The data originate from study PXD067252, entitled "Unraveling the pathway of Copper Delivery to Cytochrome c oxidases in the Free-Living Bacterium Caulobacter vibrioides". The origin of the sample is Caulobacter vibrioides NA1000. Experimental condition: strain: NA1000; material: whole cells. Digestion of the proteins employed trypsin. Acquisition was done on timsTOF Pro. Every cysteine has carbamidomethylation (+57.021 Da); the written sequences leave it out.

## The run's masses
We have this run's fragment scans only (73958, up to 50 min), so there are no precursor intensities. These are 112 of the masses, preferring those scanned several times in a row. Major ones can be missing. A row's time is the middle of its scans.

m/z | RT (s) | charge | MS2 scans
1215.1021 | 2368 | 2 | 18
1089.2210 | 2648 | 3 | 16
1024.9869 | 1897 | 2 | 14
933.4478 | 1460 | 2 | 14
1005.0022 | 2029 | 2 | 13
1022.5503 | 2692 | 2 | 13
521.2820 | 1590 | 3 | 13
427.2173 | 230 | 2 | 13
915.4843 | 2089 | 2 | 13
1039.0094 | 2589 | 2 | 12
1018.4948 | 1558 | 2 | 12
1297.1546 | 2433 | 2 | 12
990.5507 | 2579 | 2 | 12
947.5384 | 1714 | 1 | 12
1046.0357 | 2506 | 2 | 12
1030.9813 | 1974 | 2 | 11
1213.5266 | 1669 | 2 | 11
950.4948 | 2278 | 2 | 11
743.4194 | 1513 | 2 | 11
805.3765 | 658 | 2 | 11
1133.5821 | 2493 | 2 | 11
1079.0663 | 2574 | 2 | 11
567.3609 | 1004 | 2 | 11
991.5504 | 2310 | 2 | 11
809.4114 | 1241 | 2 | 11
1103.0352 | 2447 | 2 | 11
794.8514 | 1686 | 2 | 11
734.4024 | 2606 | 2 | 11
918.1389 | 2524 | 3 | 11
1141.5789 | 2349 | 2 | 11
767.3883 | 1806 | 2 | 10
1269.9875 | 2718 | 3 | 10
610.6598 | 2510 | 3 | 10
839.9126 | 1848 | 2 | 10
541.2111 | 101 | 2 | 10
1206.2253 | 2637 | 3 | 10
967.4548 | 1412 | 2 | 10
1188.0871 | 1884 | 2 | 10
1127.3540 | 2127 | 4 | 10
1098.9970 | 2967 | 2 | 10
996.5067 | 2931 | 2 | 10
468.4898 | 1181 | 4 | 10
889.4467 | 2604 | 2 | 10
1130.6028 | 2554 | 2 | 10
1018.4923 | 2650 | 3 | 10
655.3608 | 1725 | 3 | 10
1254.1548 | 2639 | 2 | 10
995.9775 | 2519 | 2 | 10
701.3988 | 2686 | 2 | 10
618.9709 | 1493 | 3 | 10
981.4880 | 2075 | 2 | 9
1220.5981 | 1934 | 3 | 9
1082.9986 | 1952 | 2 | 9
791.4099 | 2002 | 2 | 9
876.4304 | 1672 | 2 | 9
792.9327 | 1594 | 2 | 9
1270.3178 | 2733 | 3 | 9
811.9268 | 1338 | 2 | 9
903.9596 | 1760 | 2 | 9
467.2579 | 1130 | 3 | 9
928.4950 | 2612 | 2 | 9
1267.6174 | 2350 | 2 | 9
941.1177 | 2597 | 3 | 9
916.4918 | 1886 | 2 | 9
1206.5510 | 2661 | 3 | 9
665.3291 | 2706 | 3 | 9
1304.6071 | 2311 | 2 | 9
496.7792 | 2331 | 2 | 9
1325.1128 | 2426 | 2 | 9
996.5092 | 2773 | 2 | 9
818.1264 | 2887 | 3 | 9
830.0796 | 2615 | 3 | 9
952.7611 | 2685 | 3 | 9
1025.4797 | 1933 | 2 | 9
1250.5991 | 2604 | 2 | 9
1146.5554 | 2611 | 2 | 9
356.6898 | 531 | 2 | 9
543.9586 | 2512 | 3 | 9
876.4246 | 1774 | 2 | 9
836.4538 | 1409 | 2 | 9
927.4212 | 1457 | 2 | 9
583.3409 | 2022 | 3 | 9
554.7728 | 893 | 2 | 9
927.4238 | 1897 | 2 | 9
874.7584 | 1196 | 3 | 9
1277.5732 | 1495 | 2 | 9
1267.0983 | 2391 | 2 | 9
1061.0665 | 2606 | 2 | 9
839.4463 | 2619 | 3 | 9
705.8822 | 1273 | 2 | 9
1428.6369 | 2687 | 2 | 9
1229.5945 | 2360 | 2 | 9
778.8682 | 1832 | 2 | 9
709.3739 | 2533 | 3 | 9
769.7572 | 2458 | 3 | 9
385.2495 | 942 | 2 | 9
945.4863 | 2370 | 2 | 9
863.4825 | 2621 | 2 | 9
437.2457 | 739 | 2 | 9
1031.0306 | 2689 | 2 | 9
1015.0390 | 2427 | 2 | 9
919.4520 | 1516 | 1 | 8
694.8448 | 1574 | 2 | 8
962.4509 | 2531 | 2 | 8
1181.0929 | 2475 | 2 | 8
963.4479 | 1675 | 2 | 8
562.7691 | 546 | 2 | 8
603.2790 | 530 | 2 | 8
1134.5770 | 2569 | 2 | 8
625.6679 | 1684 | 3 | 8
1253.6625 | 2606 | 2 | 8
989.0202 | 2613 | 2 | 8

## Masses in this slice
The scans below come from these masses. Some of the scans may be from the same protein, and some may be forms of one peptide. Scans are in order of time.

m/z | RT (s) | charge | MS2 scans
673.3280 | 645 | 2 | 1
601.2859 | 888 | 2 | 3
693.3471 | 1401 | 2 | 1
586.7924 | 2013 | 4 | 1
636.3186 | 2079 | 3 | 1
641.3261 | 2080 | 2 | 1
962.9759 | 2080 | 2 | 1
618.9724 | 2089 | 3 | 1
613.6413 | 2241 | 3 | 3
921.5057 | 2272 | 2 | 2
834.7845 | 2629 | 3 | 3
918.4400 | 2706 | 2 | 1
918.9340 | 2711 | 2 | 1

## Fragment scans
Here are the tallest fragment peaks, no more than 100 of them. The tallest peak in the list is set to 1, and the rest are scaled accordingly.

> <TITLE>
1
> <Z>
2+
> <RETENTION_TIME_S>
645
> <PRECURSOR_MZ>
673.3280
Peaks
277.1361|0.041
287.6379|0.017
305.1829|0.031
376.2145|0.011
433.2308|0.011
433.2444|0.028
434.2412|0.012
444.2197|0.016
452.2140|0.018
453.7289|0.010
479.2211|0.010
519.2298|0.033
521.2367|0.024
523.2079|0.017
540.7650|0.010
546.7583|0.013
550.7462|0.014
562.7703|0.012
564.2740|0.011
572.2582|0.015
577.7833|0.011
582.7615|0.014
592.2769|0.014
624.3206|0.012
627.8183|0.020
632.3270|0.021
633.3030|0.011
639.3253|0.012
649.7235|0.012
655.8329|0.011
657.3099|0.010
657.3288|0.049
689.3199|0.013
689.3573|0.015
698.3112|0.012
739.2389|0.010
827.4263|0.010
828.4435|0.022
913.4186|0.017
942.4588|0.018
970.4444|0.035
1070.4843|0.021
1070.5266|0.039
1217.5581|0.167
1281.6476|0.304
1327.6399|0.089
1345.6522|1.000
Peak assignments:
y(3) 305.18
y(4) 376.21
y(5) 433.24
b(5) 519.23
b(11)++ 521.24
b(12)-H2O++ 562.77
b(6)-H2O 572.26
y(7)-H2O 639.33
y(7) 657.33
b(7) 689.32
y(9) 827.43
b(9) 913.42
y(10) 942.46
b(10) 970.44
y(12) 1070.53
y(13) 1217.56
p 1345.65
Putative peptide: KM[Oxidation]GADAVSHGATGK
ID confidence: 99%

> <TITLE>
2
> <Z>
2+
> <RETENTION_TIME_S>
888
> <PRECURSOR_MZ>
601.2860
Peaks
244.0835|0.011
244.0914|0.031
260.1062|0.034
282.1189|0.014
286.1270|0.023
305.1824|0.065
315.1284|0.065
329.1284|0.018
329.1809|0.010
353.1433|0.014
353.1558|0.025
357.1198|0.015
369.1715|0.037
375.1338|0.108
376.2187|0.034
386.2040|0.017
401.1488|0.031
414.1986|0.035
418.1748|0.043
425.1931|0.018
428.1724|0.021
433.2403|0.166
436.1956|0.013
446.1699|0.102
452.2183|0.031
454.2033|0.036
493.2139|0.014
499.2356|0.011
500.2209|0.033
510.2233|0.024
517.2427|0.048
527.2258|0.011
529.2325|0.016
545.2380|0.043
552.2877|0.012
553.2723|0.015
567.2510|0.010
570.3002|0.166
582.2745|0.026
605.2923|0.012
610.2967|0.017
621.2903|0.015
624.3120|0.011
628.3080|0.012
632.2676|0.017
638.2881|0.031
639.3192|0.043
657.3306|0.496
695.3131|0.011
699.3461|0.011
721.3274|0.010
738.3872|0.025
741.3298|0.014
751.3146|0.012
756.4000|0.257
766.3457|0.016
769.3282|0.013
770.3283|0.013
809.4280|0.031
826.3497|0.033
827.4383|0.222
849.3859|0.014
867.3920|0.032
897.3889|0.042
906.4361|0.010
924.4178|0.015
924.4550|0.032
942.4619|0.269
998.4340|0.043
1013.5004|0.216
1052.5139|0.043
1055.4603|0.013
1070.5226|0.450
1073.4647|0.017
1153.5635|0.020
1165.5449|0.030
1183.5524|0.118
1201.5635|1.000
Compared with scan 1, the neutral mass is about 144.08 Da lighter. The peaks in common include that scan's y(3), y(4), y(5), y(7), y(9), y(10) and y(12). Moved by the same mass: scan 1's b(7) to 545.24 (b(6) here), b(9) to 769.33 (b(8) here), b(10) to 826.35 (b(9) here).
Peak assignments:
int(GAD) 244.09
b(3) 260.11
int(SHG) 282.12
y(3) 305.18
int(GADA) 315.13
int(SHGA) 353.16
b(4)-H2O 357.12
b(4) 375.13
y(4) 376.22
a(5) 418.17
y(5) 433.24
b(5) 446.17
a(6) 517.24
b(6)-H2O 527.23
b(6) 545.24
y(6)-H2O 552.29
y(6)-NH3 553.27
y(6) 570.30
b(7) 632.27
y(7)-H2O 639.32
y(7) 657.33
y(8)-H2O 738.39
a(8) 741.33
b(8)-H2O 751.31
y(8) 756.40
b(8) 769.33
y(9)-H2O 809.43
b(9) 826.35
y(9) 827.44
b(10) 897.39
y(10)-H2O 924.46
y(10) 942.46
b(11) 998.43
y(11) 1013.50
y(12)-H2O 1052.51
b(12) 1055.46
y(12) 1070.52
p 1201.56
Putative peptide: MGADAVSHGATGK
ID confidence: 99%

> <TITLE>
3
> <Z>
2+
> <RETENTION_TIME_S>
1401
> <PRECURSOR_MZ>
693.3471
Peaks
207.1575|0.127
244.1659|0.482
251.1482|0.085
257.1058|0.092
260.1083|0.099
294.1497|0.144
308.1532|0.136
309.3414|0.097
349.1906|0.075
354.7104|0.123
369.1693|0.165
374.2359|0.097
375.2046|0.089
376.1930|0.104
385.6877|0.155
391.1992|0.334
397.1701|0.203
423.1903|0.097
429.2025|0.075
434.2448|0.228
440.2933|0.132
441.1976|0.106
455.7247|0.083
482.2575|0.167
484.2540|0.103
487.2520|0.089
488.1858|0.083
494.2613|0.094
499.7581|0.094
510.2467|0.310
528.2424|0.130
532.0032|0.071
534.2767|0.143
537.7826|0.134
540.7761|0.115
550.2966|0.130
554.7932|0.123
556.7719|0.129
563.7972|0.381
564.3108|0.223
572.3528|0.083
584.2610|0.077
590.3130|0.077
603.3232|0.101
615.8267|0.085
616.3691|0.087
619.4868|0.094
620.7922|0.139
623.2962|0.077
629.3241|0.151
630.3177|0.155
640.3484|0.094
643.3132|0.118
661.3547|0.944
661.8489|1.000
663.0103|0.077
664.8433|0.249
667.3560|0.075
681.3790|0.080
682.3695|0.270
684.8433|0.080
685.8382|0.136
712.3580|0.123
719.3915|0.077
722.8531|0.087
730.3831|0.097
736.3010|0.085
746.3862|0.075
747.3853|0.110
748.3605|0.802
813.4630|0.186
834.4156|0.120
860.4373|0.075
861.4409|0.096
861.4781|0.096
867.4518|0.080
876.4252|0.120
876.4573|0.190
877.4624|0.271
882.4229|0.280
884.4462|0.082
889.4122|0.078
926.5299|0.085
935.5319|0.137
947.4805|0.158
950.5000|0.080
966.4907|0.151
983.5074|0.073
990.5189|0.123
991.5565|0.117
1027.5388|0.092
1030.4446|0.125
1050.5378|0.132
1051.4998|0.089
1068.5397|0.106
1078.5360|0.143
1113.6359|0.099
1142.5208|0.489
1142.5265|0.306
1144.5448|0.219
Peak assignments:
y(2) 244.17
b(3) 260.11
y(3) 391.20
b(4) 397.17
y(4)-CH4SO 440.29
a(5) 482.26
y(4)-NH3 487.25
b(5) 510.25
y(9)-H2O++ 554.79
y(9)++ 563.80
y(10)++ 629.32
p-CH4SO++ 661.35
y(11)++ 664.84
p-NH3++ 684.84
y(6) 748.36
y(7) 876.46
b(8) 882.42
b(10)-CH4SO 1078.54
b(10) 1142.53
Putative peptide: GAMHLKDELM[Oxidation]PK
ID confidence: 99%

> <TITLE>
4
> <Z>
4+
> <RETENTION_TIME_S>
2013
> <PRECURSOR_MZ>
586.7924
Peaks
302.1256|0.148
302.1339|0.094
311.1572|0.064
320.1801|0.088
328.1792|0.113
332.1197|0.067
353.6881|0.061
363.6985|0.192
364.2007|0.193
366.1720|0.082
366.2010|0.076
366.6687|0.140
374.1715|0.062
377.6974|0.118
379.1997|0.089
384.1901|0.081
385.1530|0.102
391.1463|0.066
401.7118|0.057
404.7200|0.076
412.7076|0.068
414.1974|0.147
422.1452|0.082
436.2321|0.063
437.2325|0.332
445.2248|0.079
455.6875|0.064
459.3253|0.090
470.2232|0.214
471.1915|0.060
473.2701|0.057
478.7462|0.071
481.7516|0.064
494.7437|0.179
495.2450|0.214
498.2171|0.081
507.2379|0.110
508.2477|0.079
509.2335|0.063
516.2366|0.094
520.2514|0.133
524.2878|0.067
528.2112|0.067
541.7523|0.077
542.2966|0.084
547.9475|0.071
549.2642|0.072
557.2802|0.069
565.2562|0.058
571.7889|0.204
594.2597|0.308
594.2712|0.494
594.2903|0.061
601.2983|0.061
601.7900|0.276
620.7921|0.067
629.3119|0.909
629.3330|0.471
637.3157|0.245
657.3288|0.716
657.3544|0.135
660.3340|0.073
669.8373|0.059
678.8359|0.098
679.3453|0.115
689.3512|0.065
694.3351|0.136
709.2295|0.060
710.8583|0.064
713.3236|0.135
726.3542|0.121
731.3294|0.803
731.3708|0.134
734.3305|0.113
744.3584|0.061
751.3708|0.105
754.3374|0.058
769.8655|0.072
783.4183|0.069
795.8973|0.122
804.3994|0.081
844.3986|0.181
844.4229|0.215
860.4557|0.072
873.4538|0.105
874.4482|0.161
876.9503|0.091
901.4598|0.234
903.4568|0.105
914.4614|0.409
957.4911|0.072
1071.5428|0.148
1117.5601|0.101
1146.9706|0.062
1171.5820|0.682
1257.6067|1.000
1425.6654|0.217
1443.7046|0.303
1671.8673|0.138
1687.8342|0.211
Peak assignments:
int(SVD) 302.13
y(7)++ 366.17
b(7)++ 377.70
int(SSSE) 391.15
y(8)-NH3++ 414.20
b(9)++ 494.74
b(9)++ iso1 495.25
y(5) 507.24
y(11)++ 571.79
y(6) 594.27
b(11)++ 601.79
y(12)-NH3++ 620.79
y(12)++ 629.31
a(6) 629.33
b(12)++ 637.32
b(6) 657.33
y(13)-H2O++ 669.84
y(13)++ 678.84
b(13)++ 694.34
y(7)-H2O 713.32
y(7) 731.33
y(15)++ 795.90
y(8) 844.42
a(8) 873.45
b(8) 901.46
y(9) 957.49
y(10) 1071.54
y(12) 1257.61
y(14) 1443.70
y(16) 1687.83
Putative peptide: DKRGEAPFSVDANLLHSSSEGK
ID confidence: 99%

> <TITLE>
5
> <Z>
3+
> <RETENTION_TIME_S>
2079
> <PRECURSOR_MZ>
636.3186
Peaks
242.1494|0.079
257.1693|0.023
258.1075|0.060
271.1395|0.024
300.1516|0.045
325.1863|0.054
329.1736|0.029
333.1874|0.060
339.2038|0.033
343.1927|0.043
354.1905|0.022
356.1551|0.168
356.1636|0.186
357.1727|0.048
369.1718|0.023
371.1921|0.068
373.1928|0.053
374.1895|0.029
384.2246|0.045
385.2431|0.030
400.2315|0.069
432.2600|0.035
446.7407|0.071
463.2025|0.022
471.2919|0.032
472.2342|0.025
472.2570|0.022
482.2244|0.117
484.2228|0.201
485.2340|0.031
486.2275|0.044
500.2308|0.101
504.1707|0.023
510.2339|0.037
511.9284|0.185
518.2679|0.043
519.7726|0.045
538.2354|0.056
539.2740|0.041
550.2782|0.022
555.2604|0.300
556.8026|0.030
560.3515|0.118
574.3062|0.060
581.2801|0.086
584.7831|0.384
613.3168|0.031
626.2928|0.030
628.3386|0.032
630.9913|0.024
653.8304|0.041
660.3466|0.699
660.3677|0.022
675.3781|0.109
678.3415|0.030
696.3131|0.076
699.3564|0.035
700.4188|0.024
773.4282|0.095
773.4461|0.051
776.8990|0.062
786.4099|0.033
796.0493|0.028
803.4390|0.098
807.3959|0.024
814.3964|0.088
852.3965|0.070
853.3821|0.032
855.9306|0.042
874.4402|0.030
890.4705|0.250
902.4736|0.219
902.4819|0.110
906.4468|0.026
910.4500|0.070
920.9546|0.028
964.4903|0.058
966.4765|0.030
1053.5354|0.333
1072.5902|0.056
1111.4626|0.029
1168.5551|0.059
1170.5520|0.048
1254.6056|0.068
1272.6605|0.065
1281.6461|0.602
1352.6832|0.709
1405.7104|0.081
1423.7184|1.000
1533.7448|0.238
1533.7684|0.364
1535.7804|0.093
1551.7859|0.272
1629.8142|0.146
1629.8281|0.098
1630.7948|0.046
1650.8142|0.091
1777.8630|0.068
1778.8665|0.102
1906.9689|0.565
Peak assignments:
int(LQ) 242.15
int(QAA) 271.14
y(3) 333.19
b(3) 356.16
int(AAID) 371.19
int(MLQ) 373.19
int(LQAA) 384.22
y(4) 432.26
b(4) 484.22
y(9)-H2O++ 518.27
b(5)-NH3 538.24
b(5) 555.26
y(5) 560.35
y(10)++ 584.78
b(6) 626.29
y(6) 675.38
y(7)-NH3 786.41
y(7) 803.44
y(8) 890.47
y(9) 1053.54
y(10) 1168.56
y(11) 1281.65
y(12) 1352.68
y(13)-H2O 1405.71
y(13) 1423.72
y(14)-H2O 1533.77
y(14) 1551.79
y(16)-NH3 1778.87
Putative peptide: [Glu->pyro-Glu]-EMLQAAIDYSQDKVTGR
ID confidence: 70%
Close rivals: something unlisted 30%

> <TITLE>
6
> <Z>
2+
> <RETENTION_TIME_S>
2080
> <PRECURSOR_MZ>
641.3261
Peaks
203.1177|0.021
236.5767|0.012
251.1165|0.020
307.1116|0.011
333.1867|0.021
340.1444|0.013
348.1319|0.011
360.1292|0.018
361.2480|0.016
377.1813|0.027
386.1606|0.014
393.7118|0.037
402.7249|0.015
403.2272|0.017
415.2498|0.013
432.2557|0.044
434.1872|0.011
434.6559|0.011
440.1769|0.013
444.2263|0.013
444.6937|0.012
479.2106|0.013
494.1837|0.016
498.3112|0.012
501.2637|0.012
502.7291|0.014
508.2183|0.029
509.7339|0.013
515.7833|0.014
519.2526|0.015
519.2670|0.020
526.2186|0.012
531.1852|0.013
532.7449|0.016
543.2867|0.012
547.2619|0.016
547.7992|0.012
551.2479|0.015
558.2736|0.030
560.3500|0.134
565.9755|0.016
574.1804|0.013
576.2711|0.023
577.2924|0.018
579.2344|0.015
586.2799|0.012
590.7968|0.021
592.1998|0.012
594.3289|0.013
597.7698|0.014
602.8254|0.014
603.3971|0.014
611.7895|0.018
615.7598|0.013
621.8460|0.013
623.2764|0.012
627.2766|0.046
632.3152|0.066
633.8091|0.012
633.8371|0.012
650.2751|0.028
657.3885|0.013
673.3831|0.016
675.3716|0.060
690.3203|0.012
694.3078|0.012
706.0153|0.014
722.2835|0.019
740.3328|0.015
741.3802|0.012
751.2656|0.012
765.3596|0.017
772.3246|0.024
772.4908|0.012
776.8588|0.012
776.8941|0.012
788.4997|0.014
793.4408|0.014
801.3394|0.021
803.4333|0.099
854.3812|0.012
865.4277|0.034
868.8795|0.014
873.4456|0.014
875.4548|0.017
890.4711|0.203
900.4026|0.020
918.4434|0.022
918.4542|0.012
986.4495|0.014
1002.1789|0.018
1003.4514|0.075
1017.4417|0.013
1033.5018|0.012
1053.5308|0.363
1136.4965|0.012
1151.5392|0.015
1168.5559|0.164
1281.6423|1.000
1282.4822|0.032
Peak assignments:
y(3) 333.19
y(7)-NH3++ 393.71
y(4) 432.26
b(4) 479.21
int(DYSQ) 494.18
y(5) 560.35
y(10)-NH3++ 576.27
p-H2O++ 632.32
y(6) 675.37
y(7) 803.43
y(8)-NH3 873.45
y(8) 890.47
y(9) 1053.53
y(10)-NH3 1151.54
y(10) 1168.56
p 1281.64
Putative peptide: IDYSQDKVTGR
ID confidence: 99%

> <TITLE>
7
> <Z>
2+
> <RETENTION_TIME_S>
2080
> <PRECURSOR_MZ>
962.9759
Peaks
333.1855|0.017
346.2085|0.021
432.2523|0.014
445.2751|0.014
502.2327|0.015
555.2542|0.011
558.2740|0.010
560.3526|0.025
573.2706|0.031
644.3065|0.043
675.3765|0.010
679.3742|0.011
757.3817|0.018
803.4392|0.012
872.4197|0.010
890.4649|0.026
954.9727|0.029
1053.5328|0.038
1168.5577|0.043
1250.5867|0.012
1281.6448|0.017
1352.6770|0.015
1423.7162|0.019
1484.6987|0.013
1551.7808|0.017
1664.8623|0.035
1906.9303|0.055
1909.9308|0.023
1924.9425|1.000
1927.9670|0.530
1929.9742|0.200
Relative to scan 6, the neutral mass is about 643.30 Da heavier. The peaks in common include that scan's y(3), y(4), y(5), y(6), y(7), y(8), y(9) and y(10).
Peak assignments:
y(3) 333.19
y(4) 432.25
b(4) 502.23
b(5)-H2O 555.25
y(5) 560.35
b(5) 573.27
b(6) 644.31
y(6) 675.38
b(7) 757.38
y(7) 803.44
b(8) 872.42
y(8) 890.46
y(9) 1053.53
y(10) 1168.56
b(11) 1250.59
y(11) 1281.64
y(12) 1352.68
y(13) 1423.72
y(14) 1551.78
y(15) 1664.86
p 1924.94
Putative peptide: EMLQAAIDYSQDKVTGR
ID confidence: 99%

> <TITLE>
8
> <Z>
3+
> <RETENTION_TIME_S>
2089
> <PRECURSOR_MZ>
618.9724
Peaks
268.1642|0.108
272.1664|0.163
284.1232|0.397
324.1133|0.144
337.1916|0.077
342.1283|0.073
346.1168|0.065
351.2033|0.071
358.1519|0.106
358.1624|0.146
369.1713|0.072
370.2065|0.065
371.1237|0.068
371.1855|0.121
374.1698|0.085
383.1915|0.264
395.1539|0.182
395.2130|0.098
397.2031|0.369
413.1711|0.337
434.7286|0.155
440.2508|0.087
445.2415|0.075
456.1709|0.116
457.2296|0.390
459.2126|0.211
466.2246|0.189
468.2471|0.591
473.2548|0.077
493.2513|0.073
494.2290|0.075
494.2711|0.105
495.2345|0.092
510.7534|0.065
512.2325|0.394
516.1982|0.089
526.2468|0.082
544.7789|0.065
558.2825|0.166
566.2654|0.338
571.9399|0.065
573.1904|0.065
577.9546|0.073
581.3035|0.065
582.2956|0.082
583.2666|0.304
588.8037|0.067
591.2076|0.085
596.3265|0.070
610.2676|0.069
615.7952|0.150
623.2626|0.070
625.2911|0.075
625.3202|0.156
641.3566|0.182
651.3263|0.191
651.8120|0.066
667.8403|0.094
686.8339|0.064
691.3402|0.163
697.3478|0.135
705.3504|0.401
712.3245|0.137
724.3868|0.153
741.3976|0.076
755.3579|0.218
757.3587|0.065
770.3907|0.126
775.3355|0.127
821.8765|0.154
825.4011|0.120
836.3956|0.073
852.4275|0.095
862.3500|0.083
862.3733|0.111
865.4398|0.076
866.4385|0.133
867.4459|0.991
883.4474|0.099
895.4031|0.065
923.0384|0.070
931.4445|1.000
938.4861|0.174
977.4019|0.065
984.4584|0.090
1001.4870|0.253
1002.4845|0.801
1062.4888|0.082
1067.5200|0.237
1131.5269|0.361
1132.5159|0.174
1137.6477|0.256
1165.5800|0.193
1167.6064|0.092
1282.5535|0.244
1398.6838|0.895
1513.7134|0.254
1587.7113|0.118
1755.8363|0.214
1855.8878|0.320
Peak assignments:
int(PAV) 268.16
int(DPA) 284.12
int(EDP) 342.13
int(LED) 358.16
int(PEF) 374.17
int(DPAV) 383.19
y(3)-CH4SO 395.21
b(4) 457.23
y(3) 459.21
y(7)++ 466.22
int(PAVEA) 468.25
y(4) 558.28
y(9)++ 566.27
y(10)++ 615.80
b(6) 625.32
y(5)-CH4SO 641.36
y(5) 705.35
b(7) 724.39
y(13)++ 757.36
y(6)-CH4SO 770.39
y(14)++ 821.88
y(7)-CH4SO 867.45
y(7) 931.44
y(8)-CH4SO 938.49
y(8) 1002.48
y(9)-CH4SO 1067.52
y(9) 1131.53
y(12) 1398.68
y(13) 1513.71
y(15) 1755.84
Putative peptide: VLEDPAVEAPEFVHM[Oxidation]R
ID confidence: 99%

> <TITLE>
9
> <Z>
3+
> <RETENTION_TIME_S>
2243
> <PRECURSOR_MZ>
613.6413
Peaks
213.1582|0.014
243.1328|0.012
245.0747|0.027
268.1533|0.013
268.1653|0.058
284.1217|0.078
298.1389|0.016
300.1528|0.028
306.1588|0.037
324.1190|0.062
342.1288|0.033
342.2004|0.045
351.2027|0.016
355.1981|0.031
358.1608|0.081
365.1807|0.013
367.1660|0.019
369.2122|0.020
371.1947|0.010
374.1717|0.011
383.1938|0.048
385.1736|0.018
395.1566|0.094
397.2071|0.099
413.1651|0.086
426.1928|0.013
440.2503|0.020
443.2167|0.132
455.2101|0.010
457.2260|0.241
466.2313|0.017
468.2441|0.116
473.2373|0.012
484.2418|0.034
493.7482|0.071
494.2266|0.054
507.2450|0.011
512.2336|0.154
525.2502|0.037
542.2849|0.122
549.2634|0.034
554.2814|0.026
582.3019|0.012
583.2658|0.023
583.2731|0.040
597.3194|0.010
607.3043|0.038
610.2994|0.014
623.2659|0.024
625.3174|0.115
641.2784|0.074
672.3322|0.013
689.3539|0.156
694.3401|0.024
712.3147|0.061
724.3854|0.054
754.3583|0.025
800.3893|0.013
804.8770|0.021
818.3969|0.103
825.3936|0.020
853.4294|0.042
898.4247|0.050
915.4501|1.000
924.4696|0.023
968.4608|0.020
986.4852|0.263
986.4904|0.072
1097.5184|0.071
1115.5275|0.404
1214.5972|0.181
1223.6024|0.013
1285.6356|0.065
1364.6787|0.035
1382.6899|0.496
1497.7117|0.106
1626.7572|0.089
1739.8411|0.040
Compared with scan 8, the neutral mass is about 15.99 Da lighter. The peaks in common include that scan's b(4), b(6) and b(7). Shifted by that mass: scan 8's y(3) to 443.22, y(4) to 542.28, y(5) to 689.35, y(7) to 915.45, y(8) to 986.49.
Peak assignments:
b(2) 213.16
int(LE) 243.13
int(ED) 245.07
int(PAV) 268.17
int(DPA) 284.12
int(EAP) 298.14
int(AVE) 300.15
y(2) 306.16
int(EDP-H2O) 324.12
int(EDP) 342.13
b(3) 342.20
int(LED) 358.16
int(AVEA) 371.19
int(PEF) 374.17
int(DPAV) 383.19
int(PAVE) 397.21
int(EDPA) 413.17
y(3)-NH3 426.19
y(3) 443.22
int(LEDP) 455.21
b(4) 457.23
int(PAVEA) 468.24
int(PEFV) 473.24
y(8)++ 493.75
y(4) 542.28
y(9)-H2O++ 549.26
b(5) 554.28
a(6) 597.32
b(6)-H2O 607.30
int(PEFVH) 610.30
b(6) 625.32
y(5)-NH3 672.33
y(5) 689.35
b(7) 724.39
y(6)-H2O 800.39
y(14)-H2O++ 804.88
y(6) 818.40
b(8) 853.43
y(7)-NH3 898.42
y(7) 915.45
b(9) 924.47
y(8) 986.49
y(9)-H2O 1097.52
y(9) 1115.53
y(10) 1214.60
y(11) 1285.64
y(12)-H2O 1364.68
y(12) 1382.69
y(13) 1497.71
y(14) 1626.76
y(15) 1739.84
Putative peptide: VLEDPAVEAPEFVHMR
ID confidence: 99%

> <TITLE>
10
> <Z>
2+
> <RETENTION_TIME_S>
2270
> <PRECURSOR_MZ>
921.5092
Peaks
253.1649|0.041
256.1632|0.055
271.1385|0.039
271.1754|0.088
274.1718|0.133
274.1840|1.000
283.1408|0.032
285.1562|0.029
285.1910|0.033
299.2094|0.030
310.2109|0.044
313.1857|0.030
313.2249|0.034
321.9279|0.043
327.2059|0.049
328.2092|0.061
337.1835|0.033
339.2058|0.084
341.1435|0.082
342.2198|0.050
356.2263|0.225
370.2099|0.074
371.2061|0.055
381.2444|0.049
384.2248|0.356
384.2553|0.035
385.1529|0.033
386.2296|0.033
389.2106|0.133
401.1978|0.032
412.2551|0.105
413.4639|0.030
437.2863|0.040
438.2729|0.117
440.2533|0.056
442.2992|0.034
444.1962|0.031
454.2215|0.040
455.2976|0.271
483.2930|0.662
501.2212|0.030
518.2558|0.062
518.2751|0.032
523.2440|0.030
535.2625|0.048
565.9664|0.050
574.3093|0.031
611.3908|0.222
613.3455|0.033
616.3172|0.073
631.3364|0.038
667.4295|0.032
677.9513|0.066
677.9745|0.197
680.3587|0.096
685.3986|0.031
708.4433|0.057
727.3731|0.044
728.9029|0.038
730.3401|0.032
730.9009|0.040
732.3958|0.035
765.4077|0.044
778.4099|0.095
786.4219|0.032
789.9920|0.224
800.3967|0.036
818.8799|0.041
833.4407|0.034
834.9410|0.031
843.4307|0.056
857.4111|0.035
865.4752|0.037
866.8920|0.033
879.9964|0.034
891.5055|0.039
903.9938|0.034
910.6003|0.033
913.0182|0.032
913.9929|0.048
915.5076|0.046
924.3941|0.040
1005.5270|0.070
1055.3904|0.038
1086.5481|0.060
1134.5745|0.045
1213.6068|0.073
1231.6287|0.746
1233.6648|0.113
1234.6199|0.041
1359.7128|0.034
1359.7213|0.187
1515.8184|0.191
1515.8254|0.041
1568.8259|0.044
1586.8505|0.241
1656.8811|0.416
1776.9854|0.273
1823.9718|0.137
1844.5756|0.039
Peak assignments:
b(3) 256.16
y(2) 274.18
int(GVK) 285.19
a(4) 299.21
int(LAAG) 313.19
b(4) 327.21
int(PEN) 341.14
a(5) 356.23
y(3)-H2O 371.21
b(5) 384.22
y(3) 389.21
a(6) 455.30
b(6) 483.29
y(4)-NH3 501.22
y(4) 518.26
b(7) 611.39
y(10)++ 616.32
y(5) 631.34
y(11)++ 680.36
b(8) 708.44
y(6) 778.41
y(7) 891.51
y(8) 1005.53
y(9) 1134.57
y(10)-H2O 1213.61
y(10) 1231.63
y(11) 1359.72
y(13) 1515.82
b(15) 1568.83
y(14) 1586.85
Putative peptide: ALAAGVKPENIFIEDVR
ID confidence: 99%

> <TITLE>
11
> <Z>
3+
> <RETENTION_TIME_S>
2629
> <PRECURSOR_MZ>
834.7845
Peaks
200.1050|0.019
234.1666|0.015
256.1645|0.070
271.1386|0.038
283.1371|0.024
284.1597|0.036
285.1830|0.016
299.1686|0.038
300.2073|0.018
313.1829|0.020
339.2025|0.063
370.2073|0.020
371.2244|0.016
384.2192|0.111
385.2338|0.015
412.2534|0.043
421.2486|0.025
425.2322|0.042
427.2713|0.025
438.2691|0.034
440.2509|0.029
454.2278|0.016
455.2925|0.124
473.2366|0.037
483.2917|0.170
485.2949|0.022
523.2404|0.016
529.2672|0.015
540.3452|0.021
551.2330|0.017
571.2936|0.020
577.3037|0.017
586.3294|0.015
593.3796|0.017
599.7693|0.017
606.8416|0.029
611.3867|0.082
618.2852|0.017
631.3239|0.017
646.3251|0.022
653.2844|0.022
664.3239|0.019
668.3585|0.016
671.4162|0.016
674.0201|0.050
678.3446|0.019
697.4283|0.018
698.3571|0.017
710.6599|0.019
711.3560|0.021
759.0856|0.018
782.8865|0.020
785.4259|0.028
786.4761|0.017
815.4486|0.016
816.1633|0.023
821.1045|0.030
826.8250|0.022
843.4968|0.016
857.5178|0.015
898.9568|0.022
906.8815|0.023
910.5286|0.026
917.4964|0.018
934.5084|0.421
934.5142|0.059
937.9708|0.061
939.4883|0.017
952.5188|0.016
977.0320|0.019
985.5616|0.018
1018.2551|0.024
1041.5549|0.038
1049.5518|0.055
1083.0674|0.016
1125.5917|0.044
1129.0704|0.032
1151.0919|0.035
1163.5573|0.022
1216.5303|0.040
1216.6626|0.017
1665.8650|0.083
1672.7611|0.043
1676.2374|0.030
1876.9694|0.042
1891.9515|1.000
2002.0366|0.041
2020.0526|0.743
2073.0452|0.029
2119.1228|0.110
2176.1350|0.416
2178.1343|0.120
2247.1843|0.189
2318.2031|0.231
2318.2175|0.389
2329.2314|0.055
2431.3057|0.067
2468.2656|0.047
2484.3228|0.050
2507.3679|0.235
Compared with scan 10, the neutral mass is about 660.33 Da heavier. Shared peaks include scan 10's b(3), b(5), b(6) and b(7). Moved by the same mass: that scan's y(2) to 934.51 (y(7) here), y(3) to 1049.55 (y(8) here), y(8) to 1665.87 (y(13) here), y(10) to 1891.95 (y(15) here), y(11) to 2020.05 (y(16) here).
Peak assignments:
int(AAG) 200.11
b(3) 256.16
int(AAGV) 299.17
b(5) 384.22
y(3) 421.25
int(PENI) 454.23
b(6) 483.29
b(7)-H2O 593.38
b(7) 611.39
y(10)++ 646.33
y(11)-NH3++ 711.36
y(7)-NH3 917.50
y(7) 934.51
y(15)-NH3++ 937.97
b(18)++ 977.03
b(19)++ 1041.55
y(8) 1049.55
y(20)-NH3++ 1151.09
y(13) 1665.87
y(15) 1891.95
y(16)-H2O 2002.04
y(16) 2020.05
y(17) 2119.12
y(18) 2176.14
y(19) 2247.18
y(20) 2318.22
y(21) 2431.31
Putative peptide: ALAAGVKPENIFIEDVREEFVR
ID confidence: 99%

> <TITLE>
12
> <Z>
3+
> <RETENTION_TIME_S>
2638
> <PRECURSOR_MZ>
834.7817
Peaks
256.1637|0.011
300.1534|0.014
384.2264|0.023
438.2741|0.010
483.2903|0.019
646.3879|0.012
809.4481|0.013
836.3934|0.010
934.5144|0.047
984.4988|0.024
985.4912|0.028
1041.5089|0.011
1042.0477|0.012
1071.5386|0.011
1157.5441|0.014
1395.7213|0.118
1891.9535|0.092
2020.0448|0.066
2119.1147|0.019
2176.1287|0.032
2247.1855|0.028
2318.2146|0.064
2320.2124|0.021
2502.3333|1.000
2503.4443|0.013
The same precursor as scan 11 and at about the same time. The peaks in common include scan 11's b(6), y(7), y(15), y(16), y(17), y(18), y(19) and y(20).
Peak assignments:
b(3) 256.16
b(5) 384.23
b(6) 483.29
y(7) 934.51
y(15) 1891.95
y(16) 2020.04
y(17) 2119.11
y(18) 2176.13
y(19) 2247.19
y(20) 2318.21
p 2502.33
Putative peptide: ALAAGVKPENIFIEDVREEFVR
ID confidence: 90%

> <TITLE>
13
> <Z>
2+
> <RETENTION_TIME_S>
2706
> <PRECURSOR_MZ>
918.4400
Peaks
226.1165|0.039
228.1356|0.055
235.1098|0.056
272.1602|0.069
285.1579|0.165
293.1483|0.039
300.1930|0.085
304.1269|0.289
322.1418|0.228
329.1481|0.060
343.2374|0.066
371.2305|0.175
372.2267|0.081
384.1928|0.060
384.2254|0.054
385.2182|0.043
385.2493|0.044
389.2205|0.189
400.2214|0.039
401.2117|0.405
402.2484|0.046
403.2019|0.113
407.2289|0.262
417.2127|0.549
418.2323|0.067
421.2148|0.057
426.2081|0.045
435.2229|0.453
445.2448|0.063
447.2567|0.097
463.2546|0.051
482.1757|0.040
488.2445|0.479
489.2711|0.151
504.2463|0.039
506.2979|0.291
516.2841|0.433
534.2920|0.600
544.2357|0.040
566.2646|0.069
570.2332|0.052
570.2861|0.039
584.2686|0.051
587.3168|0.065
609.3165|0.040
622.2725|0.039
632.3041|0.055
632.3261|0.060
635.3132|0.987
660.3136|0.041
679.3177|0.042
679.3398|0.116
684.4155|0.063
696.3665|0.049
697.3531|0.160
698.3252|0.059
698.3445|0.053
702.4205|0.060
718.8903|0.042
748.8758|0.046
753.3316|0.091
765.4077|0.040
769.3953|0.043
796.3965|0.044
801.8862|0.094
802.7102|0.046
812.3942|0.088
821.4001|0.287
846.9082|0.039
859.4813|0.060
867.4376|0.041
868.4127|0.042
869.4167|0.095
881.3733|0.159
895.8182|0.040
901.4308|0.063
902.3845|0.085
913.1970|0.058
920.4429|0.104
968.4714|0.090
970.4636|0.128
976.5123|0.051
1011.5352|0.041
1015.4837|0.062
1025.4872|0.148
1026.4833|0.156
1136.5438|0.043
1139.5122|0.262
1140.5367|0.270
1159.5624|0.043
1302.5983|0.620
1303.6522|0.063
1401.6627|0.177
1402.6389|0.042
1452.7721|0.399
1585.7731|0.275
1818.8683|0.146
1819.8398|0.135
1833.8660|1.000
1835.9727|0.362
Peak assignments:
b(2) 235.11
int(ASL) 272.16
int(SLV) 300.19
b(3)-H2O 304.13
b(3) 322.14
int(ASLV) 371.23
y(3)-NH3 384.19
y(3) 401.21
a(4) 407.23
b(4)-H2O 417.21
b(4) 435.22
int(SLVY) 463.25
y(4) 488.24
y(8)-H2O++ 504.25
a(5) 506.30
b(5)-H2O 516.28
b(5) 534.29
y(5) 635.31
b(6)-H2O 679.34
b(6) 697.35
y(12)-H2O++ 748.88
y(6) 821.40
b(8) 868.41
y(7) 968.47
b(9) 1015.48
y(8) 1025.49
y(8) iso1 1026.48
y(9) 1139.51
y(10) 1302.60
y(11) 1401.66
Putative peptide: YASLVYNGFWFSPER
ID confidence: 99%
Probably co-isolated: NLGVPENADILLSDLPR/2 at m/z 918.50, with b(2) 228.14, b(3) 285.16, b(4) 384.23, y(5) 587.32, y(13) 1452.77

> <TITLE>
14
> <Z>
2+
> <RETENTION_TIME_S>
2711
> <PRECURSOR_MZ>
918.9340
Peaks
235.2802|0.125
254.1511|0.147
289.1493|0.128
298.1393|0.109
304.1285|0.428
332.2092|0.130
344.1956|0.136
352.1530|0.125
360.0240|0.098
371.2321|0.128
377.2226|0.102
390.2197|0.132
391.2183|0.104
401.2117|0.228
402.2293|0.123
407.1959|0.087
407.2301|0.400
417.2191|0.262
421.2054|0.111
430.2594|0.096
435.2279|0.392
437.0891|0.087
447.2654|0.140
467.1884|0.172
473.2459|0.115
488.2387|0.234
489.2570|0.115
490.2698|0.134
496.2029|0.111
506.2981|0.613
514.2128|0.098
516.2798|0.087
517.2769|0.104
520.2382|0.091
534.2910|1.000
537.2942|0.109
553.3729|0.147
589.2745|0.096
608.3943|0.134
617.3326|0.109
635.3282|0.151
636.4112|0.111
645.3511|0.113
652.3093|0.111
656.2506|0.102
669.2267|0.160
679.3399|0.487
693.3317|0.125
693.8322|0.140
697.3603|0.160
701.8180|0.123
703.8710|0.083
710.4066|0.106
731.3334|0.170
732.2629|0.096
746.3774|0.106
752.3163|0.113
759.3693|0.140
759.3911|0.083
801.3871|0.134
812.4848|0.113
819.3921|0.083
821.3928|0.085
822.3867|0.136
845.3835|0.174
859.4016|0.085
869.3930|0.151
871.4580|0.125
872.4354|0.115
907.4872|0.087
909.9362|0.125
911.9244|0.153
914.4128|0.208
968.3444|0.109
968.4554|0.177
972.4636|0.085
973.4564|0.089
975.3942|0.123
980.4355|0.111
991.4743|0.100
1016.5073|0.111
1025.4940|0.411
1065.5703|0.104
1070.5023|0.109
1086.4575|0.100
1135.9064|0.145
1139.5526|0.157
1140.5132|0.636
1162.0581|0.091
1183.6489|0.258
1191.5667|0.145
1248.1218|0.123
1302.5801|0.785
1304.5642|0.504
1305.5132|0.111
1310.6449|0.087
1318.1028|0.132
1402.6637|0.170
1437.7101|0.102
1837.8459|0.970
Compared with scan 13, the neutral mass is about 0.99 Da heavier. Recurring here: that scan's b(4), b(5), b(6), y(3), y(4), y(6), y(7) and y(8). Shifted by that mass: that scan's b(8) to 869.39, y(9) to 1140.51, y(11) to 1402.66.
Peak assignments:
b(3)-H2O 304.13
y(3) 401.21
a(4) 407.23
b(4)-H2O 417.22
b(4) 435.23
y(4) 488.24
a(5) 506.30
b(5)-H2O 516.28
b(5) 534.29
b(6)-H2O 679.34
b(6) 697.36
y(11)++ 701.82
y(6) 821.39
b(8) 869.39
p-H2O++ 909.94
y(7) 968.46
y(8) 1025.49
y(9) 1140.51
y(11) 1402.66
Putative peptide: YASLVYN[Deamidated]GFWFSPER
ID confidence: 95%

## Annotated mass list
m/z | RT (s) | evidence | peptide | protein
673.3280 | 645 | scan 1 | KM[Oxidation]GADAVSHGATGK | argG
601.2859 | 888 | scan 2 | MGADAVSHGATGK | argG
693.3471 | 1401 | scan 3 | GAMHLKDELM[Oxidation]PK | argG
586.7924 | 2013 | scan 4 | DKRGEAPFSVDANLLHSSSEGK | argG
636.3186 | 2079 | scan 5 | [Glu->pyro-Glu]-EMLQAAIDYSQDKVTGR (uncertain) | argG, if the peptide is right
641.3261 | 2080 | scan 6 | IDYSQDKVTGR | argG
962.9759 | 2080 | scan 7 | EMLQAAIDYSQDKVTGR | argG
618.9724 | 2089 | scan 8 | VLEDPAVEAPEFVHM[Oxidation]R | argG
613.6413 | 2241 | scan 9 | VLEDPAVEAPEFVHMR | argG
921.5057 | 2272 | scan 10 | ALAAGVKPENIFIEDVR | argG
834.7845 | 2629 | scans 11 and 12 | ALAAGVKPENIFIEDVREEFVR | argG
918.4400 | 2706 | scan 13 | YASLVYNGFWFSPER | argG
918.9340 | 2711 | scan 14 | YASLVYN[Deamidated]GFWFSPER | argG

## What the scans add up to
- Scans 1, 2, 3, 4, 6, 7, 8, 9, 10, 11, 12, 13 and 14: 10 peptides of Argininosuccinate synthase (argG, B8GXL9). These scans cover residues 54-75, 113-126, 175-212 and 303-346 of its 408 residues. Scan 5 may belong here too.